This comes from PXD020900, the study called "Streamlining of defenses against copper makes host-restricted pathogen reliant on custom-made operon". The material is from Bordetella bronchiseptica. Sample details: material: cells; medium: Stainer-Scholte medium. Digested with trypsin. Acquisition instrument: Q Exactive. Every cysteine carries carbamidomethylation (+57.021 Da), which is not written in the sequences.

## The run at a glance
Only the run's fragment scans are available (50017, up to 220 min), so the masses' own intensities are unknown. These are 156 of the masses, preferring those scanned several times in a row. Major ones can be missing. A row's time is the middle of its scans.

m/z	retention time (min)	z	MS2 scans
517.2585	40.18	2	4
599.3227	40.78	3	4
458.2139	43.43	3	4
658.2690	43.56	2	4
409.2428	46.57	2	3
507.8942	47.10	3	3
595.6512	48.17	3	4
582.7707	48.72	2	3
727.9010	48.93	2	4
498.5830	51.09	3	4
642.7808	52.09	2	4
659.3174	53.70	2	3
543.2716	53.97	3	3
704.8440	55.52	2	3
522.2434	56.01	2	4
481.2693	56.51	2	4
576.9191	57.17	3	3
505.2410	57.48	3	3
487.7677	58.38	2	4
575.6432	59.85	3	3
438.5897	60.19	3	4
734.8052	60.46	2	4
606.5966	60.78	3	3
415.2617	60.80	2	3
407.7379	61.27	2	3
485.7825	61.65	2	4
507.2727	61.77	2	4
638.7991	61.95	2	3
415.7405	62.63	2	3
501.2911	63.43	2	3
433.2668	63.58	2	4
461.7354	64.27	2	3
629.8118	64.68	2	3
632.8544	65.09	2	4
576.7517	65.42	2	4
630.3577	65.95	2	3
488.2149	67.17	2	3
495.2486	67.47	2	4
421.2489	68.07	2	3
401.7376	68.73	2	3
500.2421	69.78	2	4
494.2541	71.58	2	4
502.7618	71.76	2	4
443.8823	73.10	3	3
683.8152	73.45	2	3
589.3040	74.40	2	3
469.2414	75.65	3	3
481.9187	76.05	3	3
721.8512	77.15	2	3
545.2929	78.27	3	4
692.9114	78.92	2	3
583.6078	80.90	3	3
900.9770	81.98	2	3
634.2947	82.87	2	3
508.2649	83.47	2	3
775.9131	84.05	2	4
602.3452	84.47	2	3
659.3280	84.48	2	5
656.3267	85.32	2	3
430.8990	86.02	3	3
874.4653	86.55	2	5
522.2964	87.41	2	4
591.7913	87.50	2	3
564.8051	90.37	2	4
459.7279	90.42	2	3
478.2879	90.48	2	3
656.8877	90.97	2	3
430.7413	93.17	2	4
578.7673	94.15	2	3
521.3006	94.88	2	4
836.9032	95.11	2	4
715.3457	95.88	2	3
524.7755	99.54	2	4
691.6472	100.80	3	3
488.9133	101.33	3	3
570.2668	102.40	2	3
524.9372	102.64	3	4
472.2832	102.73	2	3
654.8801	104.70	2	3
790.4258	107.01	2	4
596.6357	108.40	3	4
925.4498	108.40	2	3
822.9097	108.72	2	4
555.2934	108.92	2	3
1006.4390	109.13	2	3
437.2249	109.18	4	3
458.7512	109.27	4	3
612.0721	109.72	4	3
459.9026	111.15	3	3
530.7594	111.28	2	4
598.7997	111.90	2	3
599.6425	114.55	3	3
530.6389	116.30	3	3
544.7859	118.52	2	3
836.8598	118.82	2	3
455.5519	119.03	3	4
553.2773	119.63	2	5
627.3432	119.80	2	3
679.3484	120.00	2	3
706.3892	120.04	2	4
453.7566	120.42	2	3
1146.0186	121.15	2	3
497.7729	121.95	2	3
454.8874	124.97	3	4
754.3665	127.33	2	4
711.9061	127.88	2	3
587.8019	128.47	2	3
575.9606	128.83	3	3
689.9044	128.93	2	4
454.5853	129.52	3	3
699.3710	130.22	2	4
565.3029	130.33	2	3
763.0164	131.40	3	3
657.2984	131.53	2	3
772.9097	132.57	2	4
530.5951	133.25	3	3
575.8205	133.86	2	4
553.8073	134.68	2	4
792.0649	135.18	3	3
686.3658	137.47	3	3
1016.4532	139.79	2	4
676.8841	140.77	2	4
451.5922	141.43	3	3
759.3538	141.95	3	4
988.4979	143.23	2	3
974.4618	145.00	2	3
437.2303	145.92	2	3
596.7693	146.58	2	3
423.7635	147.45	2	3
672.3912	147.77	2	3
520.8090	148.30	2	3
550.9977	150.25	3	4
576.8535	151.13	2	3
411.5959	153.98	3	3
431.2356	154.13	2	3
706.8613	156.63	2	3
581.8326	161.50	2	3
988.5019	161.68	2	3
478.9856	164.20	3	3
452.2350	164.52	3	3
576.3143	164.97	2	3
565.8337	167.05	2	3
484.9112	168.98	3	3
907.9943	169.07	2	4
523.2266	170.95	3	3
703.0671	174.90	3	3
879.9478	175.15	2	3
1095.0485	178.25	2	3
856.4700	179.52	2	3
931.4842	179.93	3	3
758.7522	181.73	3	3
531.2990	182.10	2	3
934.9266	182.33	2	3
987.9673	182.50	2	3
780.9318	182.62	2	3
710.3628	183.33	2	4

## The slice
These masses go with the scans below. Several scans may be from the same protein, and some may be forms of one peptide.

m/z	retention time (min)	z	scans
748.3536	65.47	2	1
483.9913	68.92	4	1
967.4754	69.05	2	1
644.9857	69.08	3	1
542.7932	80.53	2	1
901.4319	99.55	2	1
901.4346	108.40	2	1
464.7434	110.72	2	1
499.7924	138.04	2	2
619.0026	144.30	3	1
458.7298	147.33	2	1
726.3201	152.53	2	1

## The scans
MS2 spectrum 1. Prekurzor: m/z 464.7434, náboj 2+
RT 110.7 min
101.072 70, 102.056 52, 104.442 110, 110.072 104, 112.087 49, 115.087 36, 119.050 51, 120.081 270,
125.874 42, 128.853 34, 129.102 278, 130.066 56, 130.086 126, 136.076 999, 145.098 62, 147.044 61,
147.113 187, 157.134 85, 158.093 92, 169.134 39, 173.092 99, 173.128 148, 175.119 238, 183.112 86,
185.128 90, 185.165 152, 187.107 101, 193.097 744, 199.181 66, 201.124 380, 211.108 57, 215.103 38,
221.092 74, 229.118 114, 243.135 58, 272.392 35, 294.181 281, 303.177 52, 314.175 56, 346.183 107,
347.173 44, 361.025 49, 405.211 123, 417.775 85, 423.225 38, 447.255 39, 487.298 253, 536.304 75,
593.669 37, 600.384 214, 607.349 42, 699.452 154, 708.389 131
Fragment assignments: 147.113 y_1+ | 294.181 y_2+ | 423.225 y_3+ | 536.304 y_4+ | 607.349 y_5+ | 708.389 y_6+ | 221.092 b_2+ | 129.102 y_1-H2O+ | 130.086 y_1-NH3+ | 405.211 y_3-H2O+ | 346.183 y_6-NH3++ | 193.097 a_2+ | 145.098 internal-TA-CO | 157.134 internal-AL-CO | 173.092 internal-TA | 185.128 internal-AL | 243.135 internal-LE | 102.056 E immonium | 120.081 F immonium | 136.076 Y immonium
Rank 1: GYTALEFK [firm, 99%]
Protein: tRNA-2-methylthio-N(6)-dimethylallyladenosine synthase (miaB, Q7WMN3)

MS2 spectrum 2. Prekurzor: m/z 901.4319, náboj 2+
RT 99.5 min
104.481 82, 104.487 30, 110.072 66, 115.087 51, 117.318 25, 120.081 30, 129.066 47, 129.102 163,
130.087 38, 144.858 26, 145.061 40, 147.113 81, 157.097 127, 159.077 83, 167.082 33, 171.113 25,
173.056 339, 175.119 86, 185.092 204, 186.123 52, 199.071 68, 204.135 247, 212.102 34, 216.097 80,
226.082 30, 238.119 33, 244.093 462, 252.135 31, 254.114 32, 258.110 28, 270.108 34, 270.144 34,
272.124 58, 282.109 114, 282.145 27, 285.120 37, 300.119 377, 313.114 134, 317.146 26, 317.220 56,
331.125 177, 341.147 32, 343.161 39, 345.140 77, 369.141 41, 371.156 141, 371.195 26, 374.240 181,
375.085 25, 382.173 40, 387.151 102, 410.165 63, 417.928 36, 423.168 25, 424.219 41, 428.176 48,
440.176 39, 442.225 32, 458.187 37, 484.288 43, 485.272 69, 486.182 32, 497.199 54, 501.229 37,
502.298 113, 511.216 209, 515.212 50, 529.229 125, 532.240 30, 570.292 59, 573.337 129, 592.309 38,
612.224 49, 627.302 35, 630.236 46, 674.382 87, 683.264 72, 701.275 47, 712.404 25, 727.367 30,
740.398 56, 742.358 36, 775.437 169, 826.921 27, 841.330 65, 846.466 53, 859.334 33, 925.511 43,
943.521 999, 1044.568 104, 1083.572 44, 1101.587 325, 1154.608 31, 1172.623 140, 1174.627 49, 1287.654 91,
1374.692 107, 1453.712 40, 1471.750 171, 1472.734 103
Fragment assignments: 147.113 y_1+ | 204.135 y_2+ | 317.220 y_3+ | 374.240 y_4+ | 502.298 y_5+ | 573.337 y_6+ | 674.382 y_7+ | 775.437 y_8+ | 846.466 y_9+ | 943.521 y_10+ | 1044.568 y_11+ | 1101.587 y_12+ | 1172.623 y_13+ | 1287.654 y_14+ | 1374.692 y_15+ | 1471.750 y_16+ | 173.056 b_2+ | 244.093 b_3+ | 331.125 b_4+ | 428.176 b_5+ | 515.212 b_6+ | 630.236 b_7+ | 701.275 b_8+ | 859.334 b_10+ | 129.102 y_1-H2O+ | 130.087 y_1-NH3+ | 186.123 y_2-H2O+ | 485.272 y_5-NH3+ | 925.511 y_10-H2O+ | 1083.572 y_12-H2O+ | 1154.608 y_13-H2O+ | 1453.712 y_16-H2O+ | 727.367 y_16-H2O++ | 226.082 b_3-H2O+ | 313.114 b_4-H2O+ | 410.165 b_5-H2O+ | 497.199 b_6-H2O+ | 612.224 b_7-H2O+ | 683.264 b_8-H2O+ | 841.330 b_10-H2O+ | 145.061 a_2+ | 216.097 a_3+ | 129.066 internal-GA | 157.097 internal-SP-CO | 159.077 internal-AS | 167.082 internal-SP-H2O | 171.113 internal-GL | 185.092 internal-SP | 252.135 internal-TPA-H2O | 254.114 internal-SPS-H2O | 270.144 internal-TPA | 272.124 internal-SPS | 282.109 internal-PSD-H2O | 300.119 internal-PSD | 343.161 internal-ASPS | 345.140 internal-DAGT | 371.156 internal-PSDA | 371.195 internal-TPAT | 387.151 internal-SPSD | 529.229 internal-PSDAGT | 570.292 internal-PATTAQ
Rank 1: DGASPSDAGTPATTAQGLGK [firm, 99%]
Protein: tRNA-2-methylthio-N(6)-dimethylallyladenosine synthase (miaB, Q7WMN3)

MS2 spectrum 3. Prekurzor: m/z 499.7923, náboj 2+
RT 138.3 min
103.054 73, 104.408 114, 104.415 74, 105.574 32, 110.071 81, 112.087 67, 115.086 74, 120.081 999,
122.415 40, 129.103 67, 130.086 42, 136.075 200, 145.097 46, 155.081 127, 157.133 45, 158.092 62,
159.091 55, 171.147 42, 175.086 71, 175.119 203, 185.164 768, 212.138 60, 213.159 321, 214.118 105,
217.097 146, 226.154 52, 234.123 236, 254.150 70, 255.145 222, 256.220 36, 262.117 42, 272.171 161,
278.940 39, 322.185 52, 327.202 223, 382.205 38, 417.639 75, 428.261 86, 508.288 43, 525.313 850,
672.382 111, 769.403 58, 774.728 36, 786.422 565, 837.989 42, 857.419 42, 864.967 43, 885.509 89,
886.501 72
Fragment assignments: 175.119 y_1+ | 272.171 y_2+ | 428.261 y_4+ | 525.313 y_5+ | 672.382 y_6+ | 786.422 y_7+ | 213.159 b_2+ | 327.202 b_3+ | 158.092 y_1-NH3+ | 255.145 y_2-NH3+ | 508.288 y_5-NH3+ | 769.403 y_7-NH3+ | 185.164 a_2+ | 155.081 internal-PG | 214.118 internal-VN | 234.123 internal-NF-CO | 254.150 internal-PGV | 262.117 internal-NF | 112.087 R-NH3 immonium | 120.081 F immonium
Rank 1: IVNFPGVPR [firm, 99%]
Protein: tRNA-2-methylthio-N(6)-dimethylallyladenosine synthase (miaB, Q7WMN3)

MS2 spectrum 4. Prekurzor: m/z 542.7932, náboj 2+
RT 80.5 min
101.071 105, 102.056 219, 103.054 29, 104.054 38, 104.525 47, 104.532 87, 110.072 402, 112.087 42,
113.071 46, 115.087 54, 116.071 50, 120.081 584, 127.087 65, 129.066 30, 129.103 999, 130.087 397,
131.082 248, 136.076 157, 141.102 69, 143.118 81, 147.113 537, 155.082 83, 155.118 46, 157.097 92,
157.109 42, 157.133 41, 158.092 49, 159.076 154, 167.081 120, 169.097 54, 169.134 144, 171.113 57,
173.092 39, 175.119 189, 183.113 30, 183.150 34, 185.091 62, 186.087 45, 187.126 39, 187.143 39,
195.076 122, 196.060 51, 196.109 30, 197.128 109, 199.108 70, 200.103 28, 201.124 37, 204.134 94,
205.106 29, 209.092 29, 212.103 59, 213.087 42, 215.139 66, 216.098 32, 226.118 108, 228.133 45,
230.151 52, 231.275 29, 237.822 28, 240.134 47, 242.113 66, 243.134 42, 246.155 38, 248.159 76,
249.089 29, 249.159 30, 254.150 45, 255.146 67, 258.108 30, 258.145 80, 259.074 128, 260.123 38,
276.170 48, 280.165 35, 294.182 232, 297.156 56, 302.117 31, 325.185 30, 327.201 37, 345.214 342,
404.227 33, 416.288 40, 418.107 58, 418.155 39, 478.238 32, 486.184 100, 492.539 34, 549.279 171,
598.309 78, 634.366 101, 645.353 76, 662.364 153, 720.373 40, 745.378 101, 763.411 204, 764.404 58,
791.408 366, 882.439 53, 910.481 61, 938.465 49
Fragment assignments: 147.113 y_1+ | 294.182 y_2+ | 478.238 b_4+ | 549.279 b_5+ | 662.364 b_6+ | 791.408 b_7+ | 938.465 b_8+ | 129.103 y_1-H2O+ | 130.087 y_1-NH3+ | 276.170 y_2-H2O+ | 634.366 a_6+ | 763.411 a_7+ | 910.481 a_8+ | 102.056 E immonium | 112.087 R-NH3 immonium | 120.081 F immonium | 136.076 Y immonium
Rank 1: RGYTALEFK [firm, 99%]
Protein: tRNA-2-methylthio-N(6)-dimethylallyladenosine synthase (miaB, Q7WMN3)

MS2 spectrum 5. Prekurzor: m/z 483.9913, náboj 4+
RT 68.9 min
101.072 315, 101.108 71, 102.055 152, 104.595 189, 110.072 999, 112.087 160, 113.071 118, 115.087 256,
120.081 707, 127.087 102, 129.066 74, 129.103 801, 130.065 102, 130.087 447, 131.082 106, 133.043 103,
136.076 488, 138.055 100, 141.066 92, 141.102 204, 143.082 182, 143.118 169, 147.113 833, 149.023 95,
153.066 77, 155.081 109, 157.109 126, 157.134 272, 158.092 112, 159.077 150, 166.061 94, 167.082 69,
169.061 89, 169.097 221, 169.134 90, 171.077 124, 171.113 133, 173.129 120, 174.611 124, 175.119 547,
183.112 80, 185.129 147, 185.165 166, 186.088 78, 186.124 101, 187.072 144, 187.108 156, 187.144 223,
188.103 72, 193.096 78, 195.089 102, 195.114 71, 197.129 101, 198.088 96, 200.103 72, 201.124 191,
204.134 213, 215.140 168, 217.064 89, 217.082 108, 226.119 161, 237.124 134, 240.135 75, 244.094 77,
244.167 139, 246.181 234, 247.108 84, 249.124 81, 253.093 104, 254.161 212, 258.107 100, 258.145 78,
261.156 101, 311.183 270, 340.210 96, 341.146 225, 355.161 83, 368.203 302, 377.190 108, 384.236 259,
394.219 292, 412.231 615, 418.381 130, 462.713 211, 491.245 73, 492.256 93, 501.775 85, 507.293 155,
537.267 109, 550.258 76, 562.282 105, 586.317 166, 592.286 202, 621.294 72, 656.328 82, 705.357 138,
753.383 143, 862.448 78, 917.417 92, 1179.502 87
Fragment assignments: 147.113 y_1+ | 246.181 y_2+ | 586.317 y_5+ | 917.417 y_8+ | 254.161 b_2+ | 311.183 b_3+ | 412.231 b_4+ | 129.103 y_1-H2O+ | 130.087 y_1-NH3+ | 394.219 b_4-H2O+ | 492.256 b_5-NH3+ | 862.448 b_9-NH3+ | 384.236 a_4+ | 240.135 internal-PAA | 258.107 internal-AAD | 341.146 internal-PQD | 355.161 internal-PAAD | 101.072 Q immonium | 101.108 K immonium | 110.072 H immonium | 112.087 R-NH3 immonium
Rank 1: RPGTPAADLHDDTPQDVK [good, 90%]
Protein: tRNA-2-methylthio-N(6)-dimethylallyladenosine synthase (miaB, Q7WMN3)

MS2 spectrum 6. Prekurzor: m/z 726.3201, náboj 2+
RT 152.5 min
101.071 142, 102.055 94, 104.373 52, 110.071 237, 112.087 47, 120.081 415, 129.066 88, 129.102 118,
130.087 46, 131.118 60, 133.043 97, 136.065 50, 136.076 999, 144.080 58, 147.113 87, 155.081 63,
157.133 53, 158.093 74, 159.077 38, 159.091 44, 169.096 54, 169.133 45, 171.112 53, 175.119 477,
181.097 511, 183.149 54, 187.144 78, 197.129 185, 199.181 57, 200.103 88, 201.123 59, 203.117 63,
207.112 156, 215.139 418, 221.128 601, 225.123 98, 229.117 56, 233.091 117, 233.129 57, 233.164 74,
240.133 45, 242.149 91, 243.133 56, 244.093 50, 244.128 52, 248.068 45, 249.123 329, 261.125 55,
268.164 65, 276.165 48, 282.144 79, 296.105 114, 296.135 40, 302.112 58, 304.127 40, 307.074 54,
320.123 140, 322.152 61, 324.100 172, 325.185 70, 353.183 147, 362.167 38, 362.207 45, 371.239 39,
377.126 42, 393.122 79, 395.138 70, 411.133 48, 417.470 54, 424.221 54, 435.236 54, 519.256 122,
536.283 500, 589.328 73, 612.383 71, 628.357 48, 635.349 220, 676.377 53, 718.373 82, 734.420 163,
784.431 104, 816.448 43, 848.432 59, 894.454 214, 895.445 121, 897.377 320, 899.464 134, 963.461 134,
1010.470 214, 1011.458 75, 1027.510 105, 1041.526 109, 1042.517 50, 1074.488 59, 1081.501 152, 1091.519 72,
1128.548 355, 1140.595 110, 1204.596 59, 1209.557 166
Fragment assignments: 175.119 y_1+ | 276.165 y_2+ | 536.283 y_4+ | 635.349 y_5+ | 734.420 y_6+ | 894.454 y_7+ | 1041.526 y_8+ | 1128.548 y_9+ | 324.100 b_2+ | 411.133 b_3+ | 158.093 y_1-NH3+ | 519.256 y_4-NH3+ | 393.122 b_3-H2O+ | 296.105 a_2+ | 377.126 internal-CSF-H2O | 395.138 internal-CSF | 112.087 R-NH3 immonium | 120.081 F immonium | 133.043 C(cam) immonium | 136.076 Y immonium
Rank 1: YCSFCVVPYTR [good, 90%]
Protein: tRNA-2-methylthio-N(6)-dimethylallyladenosine synthase (miaB, Q7WMN3)
Another precursor seems to contribute: TFLQDGDQIIM(ox)R (2+), giving 249.123 b_2+ | 322.152 y_2+ | 362.207 b_3+ | 435.236 y_3+ | 676.377 y_5+ | 848.432 y_7+ | 963.461 y_8+ | 1091.519 y_9+ | 1204.596 y_10+

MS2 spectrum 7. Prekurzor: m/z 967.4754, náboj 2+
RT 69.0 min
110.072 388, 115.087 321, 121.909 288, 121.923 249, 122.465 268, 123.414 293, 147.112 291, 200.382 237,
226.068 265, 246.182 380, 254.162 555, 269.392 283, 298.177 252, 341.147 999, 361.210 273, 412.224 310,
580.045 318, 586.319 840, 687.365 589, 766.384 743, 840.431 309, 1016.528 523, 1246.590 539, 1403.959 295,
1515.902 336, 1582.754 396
Fragment assignments: 147.112 y_1+ | 246.182 y_2+ | 361.210 y_3+ | 586.319 y_5+ | 687.365 y_6+ | 254.162 b_2+ | 412.224 b_4+ | 766.384 b_8+ | 1016.528 b_10+ | 1246.590 b_12+ | 341.147 internal-PQD | 110.072 H immonium
Rank 1: RPGTPAADLHDDTPQDVK picked at isotope +1 [firm, 99%]
Protein: tRNA-2-methylthio-N(6)-dimethylallyladenosine synthase (miaB, Q7WMN3)

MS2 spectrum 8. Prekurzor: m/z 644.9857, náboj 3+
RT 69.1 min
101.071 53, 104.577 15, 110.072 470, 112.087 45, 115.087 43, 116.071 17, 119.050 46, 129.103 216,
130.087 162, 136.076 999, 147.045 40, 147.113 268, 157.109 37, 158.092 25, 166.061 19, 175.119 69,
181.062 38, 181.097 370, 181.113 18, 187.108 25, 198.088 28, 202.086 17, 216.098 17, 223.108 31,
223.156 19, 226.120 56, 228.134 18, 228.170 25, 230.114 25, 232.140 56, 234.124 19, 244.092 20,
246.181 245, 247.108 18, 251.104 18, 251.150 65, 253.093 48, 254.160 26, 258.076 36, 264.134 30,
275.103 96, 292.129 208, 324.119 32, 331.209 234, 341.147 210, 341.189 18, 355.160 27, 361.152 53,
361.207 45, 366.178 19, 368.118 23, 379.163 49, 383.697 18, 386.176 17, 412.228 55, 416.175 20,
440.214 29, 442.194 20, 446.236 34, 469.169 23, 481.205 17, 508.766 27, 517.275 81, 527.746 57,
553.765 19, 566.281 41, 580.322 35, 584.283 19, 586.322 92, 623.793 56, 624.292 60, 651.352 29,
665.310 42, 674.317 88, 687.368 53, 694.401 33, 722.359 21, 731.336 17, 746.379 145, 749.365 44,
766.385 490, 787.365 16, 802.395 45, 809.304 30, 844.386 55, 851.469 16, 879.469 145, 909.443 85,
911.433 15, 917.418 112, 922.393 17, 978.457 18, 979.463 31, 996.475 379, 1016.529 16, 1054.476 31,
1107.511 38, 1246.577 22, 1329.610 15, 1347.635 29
The same neutral mass as scan 5, in a different charge state and at about the same time. The peaks in common include scan 5's b_2+, b_4+, y_1+, y_2+, y_5+ and y_8+.
Fragment assignments: 147.113 y_1+ | 246.181 y_2+ | 361.207 y_3+ | 586.322 y_5+ | 687.368 y_6+ | 802.395 y_7+ | 917.418 y_8+ | 1054.476 y_9+ | 527.746 y_9++ | 584.283 y_10++ | 254.160 b_2+ | 412.228 b_4+ | 580.322 b_6+ | 651.352 b_7+ | 766.385 b_8+ | 383.697 b_8++ | 879.469 b_9+ | 1016.529 b_10+ | 508.766 b_10++ | 566.281 b_11++ | 1246.577 b_12+ | 623.793 b_12++ | 1347.635 b_13+ | 674.317 b_13++ | 844.386 b_16++ | 129.103 y_1-H2O+ | 130.087 y_1-NH3+ | 228.170 y_2-H2O+ | 749.365 b_8-NH3+ | 1329.610 b_13-H2O+ | 665.310 b_13-H2O++ | 851.469 a_9+ | 341.147 internal-PQD | 355.160 internal-PAAD | 366.178 internal-DLH | 368.118 internal-HDD | 440.214 internal-PQDV | 442.194 internal-DTPQ | 469.169 internal-HDDT | 481.205 internal-DLHD | 101.071 Q immonium | 110.072 H immonium | 112.087 R-NH3 immonium | 624.292 b_12++ iso1
Rank 1: RPGTPAADLHDDTPQDVK [firm, 99%]
Protein: tRNA-2-methylthio-N(6)-dimethylallyladenosine synthase (miaB, Q7WMN3)
Another precursor seems to contribute: YQSYTQADVGR (2+), giving 175.119 y_1+ | 232.140 y_2+ | 292.129 b_2+ | 331.209 y_3+ | 379.163 b_3+ | 446.236 y_4+ | 517.275 y_5+ | 746.379 y_7+ | 909.443 y_8+ | 996.475 y_9+

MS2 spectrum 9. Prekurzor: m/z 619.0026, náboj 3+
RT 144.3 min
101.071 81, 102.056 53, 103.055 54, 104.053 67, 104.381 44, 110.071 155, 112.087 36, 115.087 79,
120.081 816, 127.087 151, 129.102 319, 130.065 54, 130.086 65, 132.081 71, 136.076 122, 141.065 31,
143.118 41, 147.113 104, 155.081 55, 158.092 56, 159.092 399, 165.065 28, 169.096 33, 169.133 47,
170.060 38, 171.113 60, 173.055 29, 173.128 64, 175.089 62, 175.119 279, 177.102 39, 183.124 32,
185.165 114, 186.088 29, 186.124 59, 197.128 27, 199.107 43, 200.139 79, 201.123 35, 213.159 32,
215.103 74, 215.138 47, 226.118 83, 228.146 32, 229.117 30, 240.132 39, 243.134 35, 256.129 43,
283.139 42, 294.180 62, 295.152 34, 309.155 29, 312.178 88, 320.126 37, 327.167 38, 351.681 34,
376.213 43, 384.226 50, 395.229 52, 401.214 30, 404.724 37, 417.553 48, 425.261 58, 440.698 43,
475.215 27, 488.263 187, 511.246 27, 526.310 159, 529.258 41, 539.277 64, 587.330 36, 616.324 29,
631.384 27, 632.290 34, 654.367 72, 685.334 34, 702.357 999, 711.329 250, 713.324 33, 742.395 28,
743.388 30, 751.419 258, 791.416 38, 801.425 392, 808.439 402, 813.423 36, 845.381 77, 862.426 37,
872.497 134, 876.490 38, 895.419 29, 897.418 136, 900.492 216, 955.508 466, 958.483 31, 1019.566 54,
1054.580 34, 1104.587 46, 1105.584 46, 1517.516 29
Fragment assignments: 175.119 y_1+ | 312.178 y_2+ | 425.261 y_3+ | 526.310 y_4+ | 654.367 y_5+ | 751.419 y_6+ | 376.213 y_6++ | 808.439 y_7+ | 404.724 y_7++ | 955.508 y_8+ | 1054.580 y_9+ | 228.146 b_2+ | 488.263 b_4+ | 587.330 b_5+ | 702.357 b_6+ | 351.681 b_6++ | 801.425 b_7+ | 401.214 b_7++ | 900.492 b_8+ | 1104.587 b_10+ | 158.092 y_1-NH3+ | 295.152 y_2-NH3+ | 791.416 y_7-NH3+ | 685.334 b_6-NH3+ | 872.497 a_8+ | 127.087 internal-GP-CO | 155.081 internal-GP | 169.096 internal-AP | 197.128 internal-TL-H2O | 215.103 internal-VD | 215.138 internal-TL | 226.118 internal-PQ | 283.139 internal-GPQ | 309.155 internal-PQT-H2O | 327.167 internal-PQT | 475.215 internal-PYVD | 101.071 Q immonium | 110.071 H immonium | 112.087 R-NH3 immonium | 120.081 F immonium | 136.076 Y immonium | 1105.584 b_10+ iso1
Rank 1: RAPYVDVVFGPQTLHR [firm, 99%]
Protein: tRNA-2-methylthio-N(6)-dimethylallyladenosine synthase (miaB, Q7WMN3)

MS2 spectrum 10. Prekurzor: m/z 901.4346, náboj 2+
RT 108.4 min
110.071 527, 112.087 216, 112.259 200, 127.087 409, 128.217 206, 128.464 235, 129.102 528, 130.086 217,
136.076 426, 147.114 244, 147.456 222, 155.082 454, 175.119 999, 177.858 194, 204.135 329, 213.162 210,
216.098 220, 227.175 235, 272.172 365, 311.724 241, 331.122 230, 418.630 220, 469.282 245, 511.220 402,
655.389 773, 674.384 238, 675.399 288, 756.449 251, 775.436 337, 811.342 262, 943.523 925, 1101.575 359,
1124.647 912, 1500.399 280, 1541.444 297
Same precursor as scan 2, but 9 min later. Shared peaks include that scan's b_4+, y_1+, y_2+, y_7+, y_8+, y_10+ and y_12+.
Fragment assignments: 147.114 y_1+ | 204.135 y_2+ | 674.384 y_7+ | 775.436 y_8+ | 943.523 y_10+ | 1101.575 y_12+ | 331.122 b_4+ | 129.102 y_1-H2O+ | 130.086 y_1-NH3+ | 216.098 a_3+
Rank 1: DGASPSDAGTPATTAQGLGK [good, 90%]
Protein: tRNA-2-methylthio-N(6)-dimethylallyladenosine synthase (miaB, Q7WMN3)

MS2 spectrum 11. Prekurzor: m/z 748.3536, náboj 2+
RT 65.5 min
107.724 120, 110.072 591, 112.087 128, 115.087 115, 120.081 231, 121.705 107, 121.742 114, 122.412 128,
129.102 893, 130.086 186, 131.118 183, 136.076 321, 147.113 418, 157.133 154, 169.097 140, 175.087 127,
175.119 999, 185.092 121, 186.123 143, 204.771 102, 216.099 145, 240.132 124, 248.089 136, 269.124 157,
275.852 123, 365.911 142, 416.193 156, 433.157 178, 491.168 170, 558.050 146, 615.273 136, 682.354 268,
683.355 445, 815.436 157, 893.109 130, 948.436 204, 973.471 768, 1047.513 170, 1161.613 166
Fragment assignments: no ion series assigned
Rank 1: no peptide assigned

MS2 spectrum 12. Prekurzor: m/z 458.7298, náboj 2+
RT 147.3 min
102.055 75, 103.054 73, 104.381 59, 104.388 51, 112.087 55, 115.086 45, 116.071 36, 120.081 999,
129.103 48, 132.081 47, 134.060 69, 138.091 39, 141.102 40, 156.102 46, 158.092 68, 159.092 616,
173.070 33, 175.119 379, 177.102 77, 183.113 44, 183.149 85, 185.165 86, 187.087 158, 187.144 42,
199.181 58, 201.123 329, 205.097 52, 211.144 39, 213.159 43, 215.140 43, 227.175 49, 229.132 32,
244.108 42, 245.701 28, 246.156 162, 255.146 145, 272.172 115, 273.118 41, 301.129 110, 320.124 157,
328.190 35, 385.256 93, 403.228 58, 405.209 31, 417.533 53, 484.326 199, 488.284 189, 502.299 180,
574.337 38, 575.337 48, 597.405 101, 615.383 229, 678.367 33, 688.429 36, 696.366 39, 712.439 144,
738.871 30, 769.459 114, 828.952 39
Fragment assignments: no ion series assigned
Rank 1: unidentified
Part of the spectrum fits: FGDIVLPR (2+), giving 175.119 y_1+ | 205.097 b_2+ | 272.172 y_2+ | 320.124 b_3+ | 385.256 y_3+ | 484.326 y_4+ | 597.405 y_5+ | 712.439 y_6+ | 769.459 y_7+

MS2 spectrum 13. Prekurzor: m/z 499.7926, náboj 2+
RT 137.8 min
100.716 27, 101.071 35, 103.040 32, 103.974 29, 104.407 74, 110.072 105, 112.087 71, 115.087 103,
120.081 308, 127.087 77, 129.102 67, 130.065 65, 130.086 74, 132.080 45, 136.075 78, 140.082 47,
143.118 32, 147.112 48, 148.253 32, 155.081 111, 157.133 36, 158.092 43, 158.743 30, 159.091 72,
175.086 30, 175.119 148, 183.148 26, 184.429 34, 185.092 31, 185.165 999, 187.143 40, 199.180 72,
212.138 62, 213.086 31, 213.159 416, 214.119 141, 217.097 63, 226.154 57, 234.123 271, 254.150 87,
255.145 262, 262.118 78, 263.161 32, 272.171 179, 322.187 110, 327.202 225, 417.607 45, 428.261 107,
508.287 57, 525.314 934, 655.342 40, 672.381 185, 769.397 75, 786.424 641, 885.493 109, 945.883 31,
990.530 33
Same precursor as scan 3. Shared peaks include scan 3's b_2+, b_3+, y_1+, y_2+, y_4+, y_5+, y_6+ and y_7+.
Fragment assignments: 175.119 y_1+ | 272.171 y_2+ | 428.261 y_4+ | 525.314 y_5+ | 263.161 y_5++ | 672.381 y_6+ | 786.424 y_7+ | 885.493 y_8+ | 213.159 b_2+ | 327.202 b_3+ | 158.092 y_1-NH3+ | 255.145 y_2-NH3+ | 508.287 y_5-NH3+ | 769.397 y_7-NH3+ | 185.165 a_2+ | 127.087 internal-PG-CO | 155.081 internal-PG | 214.119 internal-VN | 234.123 internal-NF-CO | 254.150 internal-PGV | 262.118 internal-NF | 112.087 R-NH3 immonium | 120.081 F immonium
Rank 1: IVNFPGVPR [firm, 99%]
Protein: tRNA-2-methylthio-N(6)-dimethylallyladenosine synthase (miaB, Q7WMN3)

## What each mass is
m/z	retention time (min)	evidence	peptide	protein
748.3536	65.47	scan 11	not assigned	-
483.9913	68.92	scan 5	RPGTPAADLHDDTPQDVK	miaB
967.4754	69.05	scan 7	RPGTPAADLHDDTPQDVK picked at isotope +1	miaB
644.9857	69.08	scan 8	RPGTPAADLHDDTPQDVK	miaB
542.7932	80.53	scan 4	RGYTALEFK	miaB
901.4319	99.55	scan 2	DGASPSDAGTPATTAQGLGK	miaB
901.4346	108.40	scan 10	DGASPSDAGTPATTAQGLGK	miaB
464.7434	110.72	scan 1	GYTALEFK	miaB
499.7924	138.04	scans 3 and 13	IVNFPGVPR	miaB
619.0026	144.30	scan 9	RAPYVDVVFGPQTLHR	miaB
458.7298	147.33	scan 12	not assigned	-
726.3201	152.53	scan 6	YCSFCVVPYTR	miaB

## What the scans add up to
- Scans 1, 2, 3, 4, 5, 6, 7, 8, 9, 10 and 13: 7 peptides of tRNA-2-methylthio-N(6)-dimethylallyladenosine synthase (miaB, Q7WMN3). These scans cover residues 9-28, 119-134, 184-194, 304-312, 366-383 and 434-442 of its 475 residues.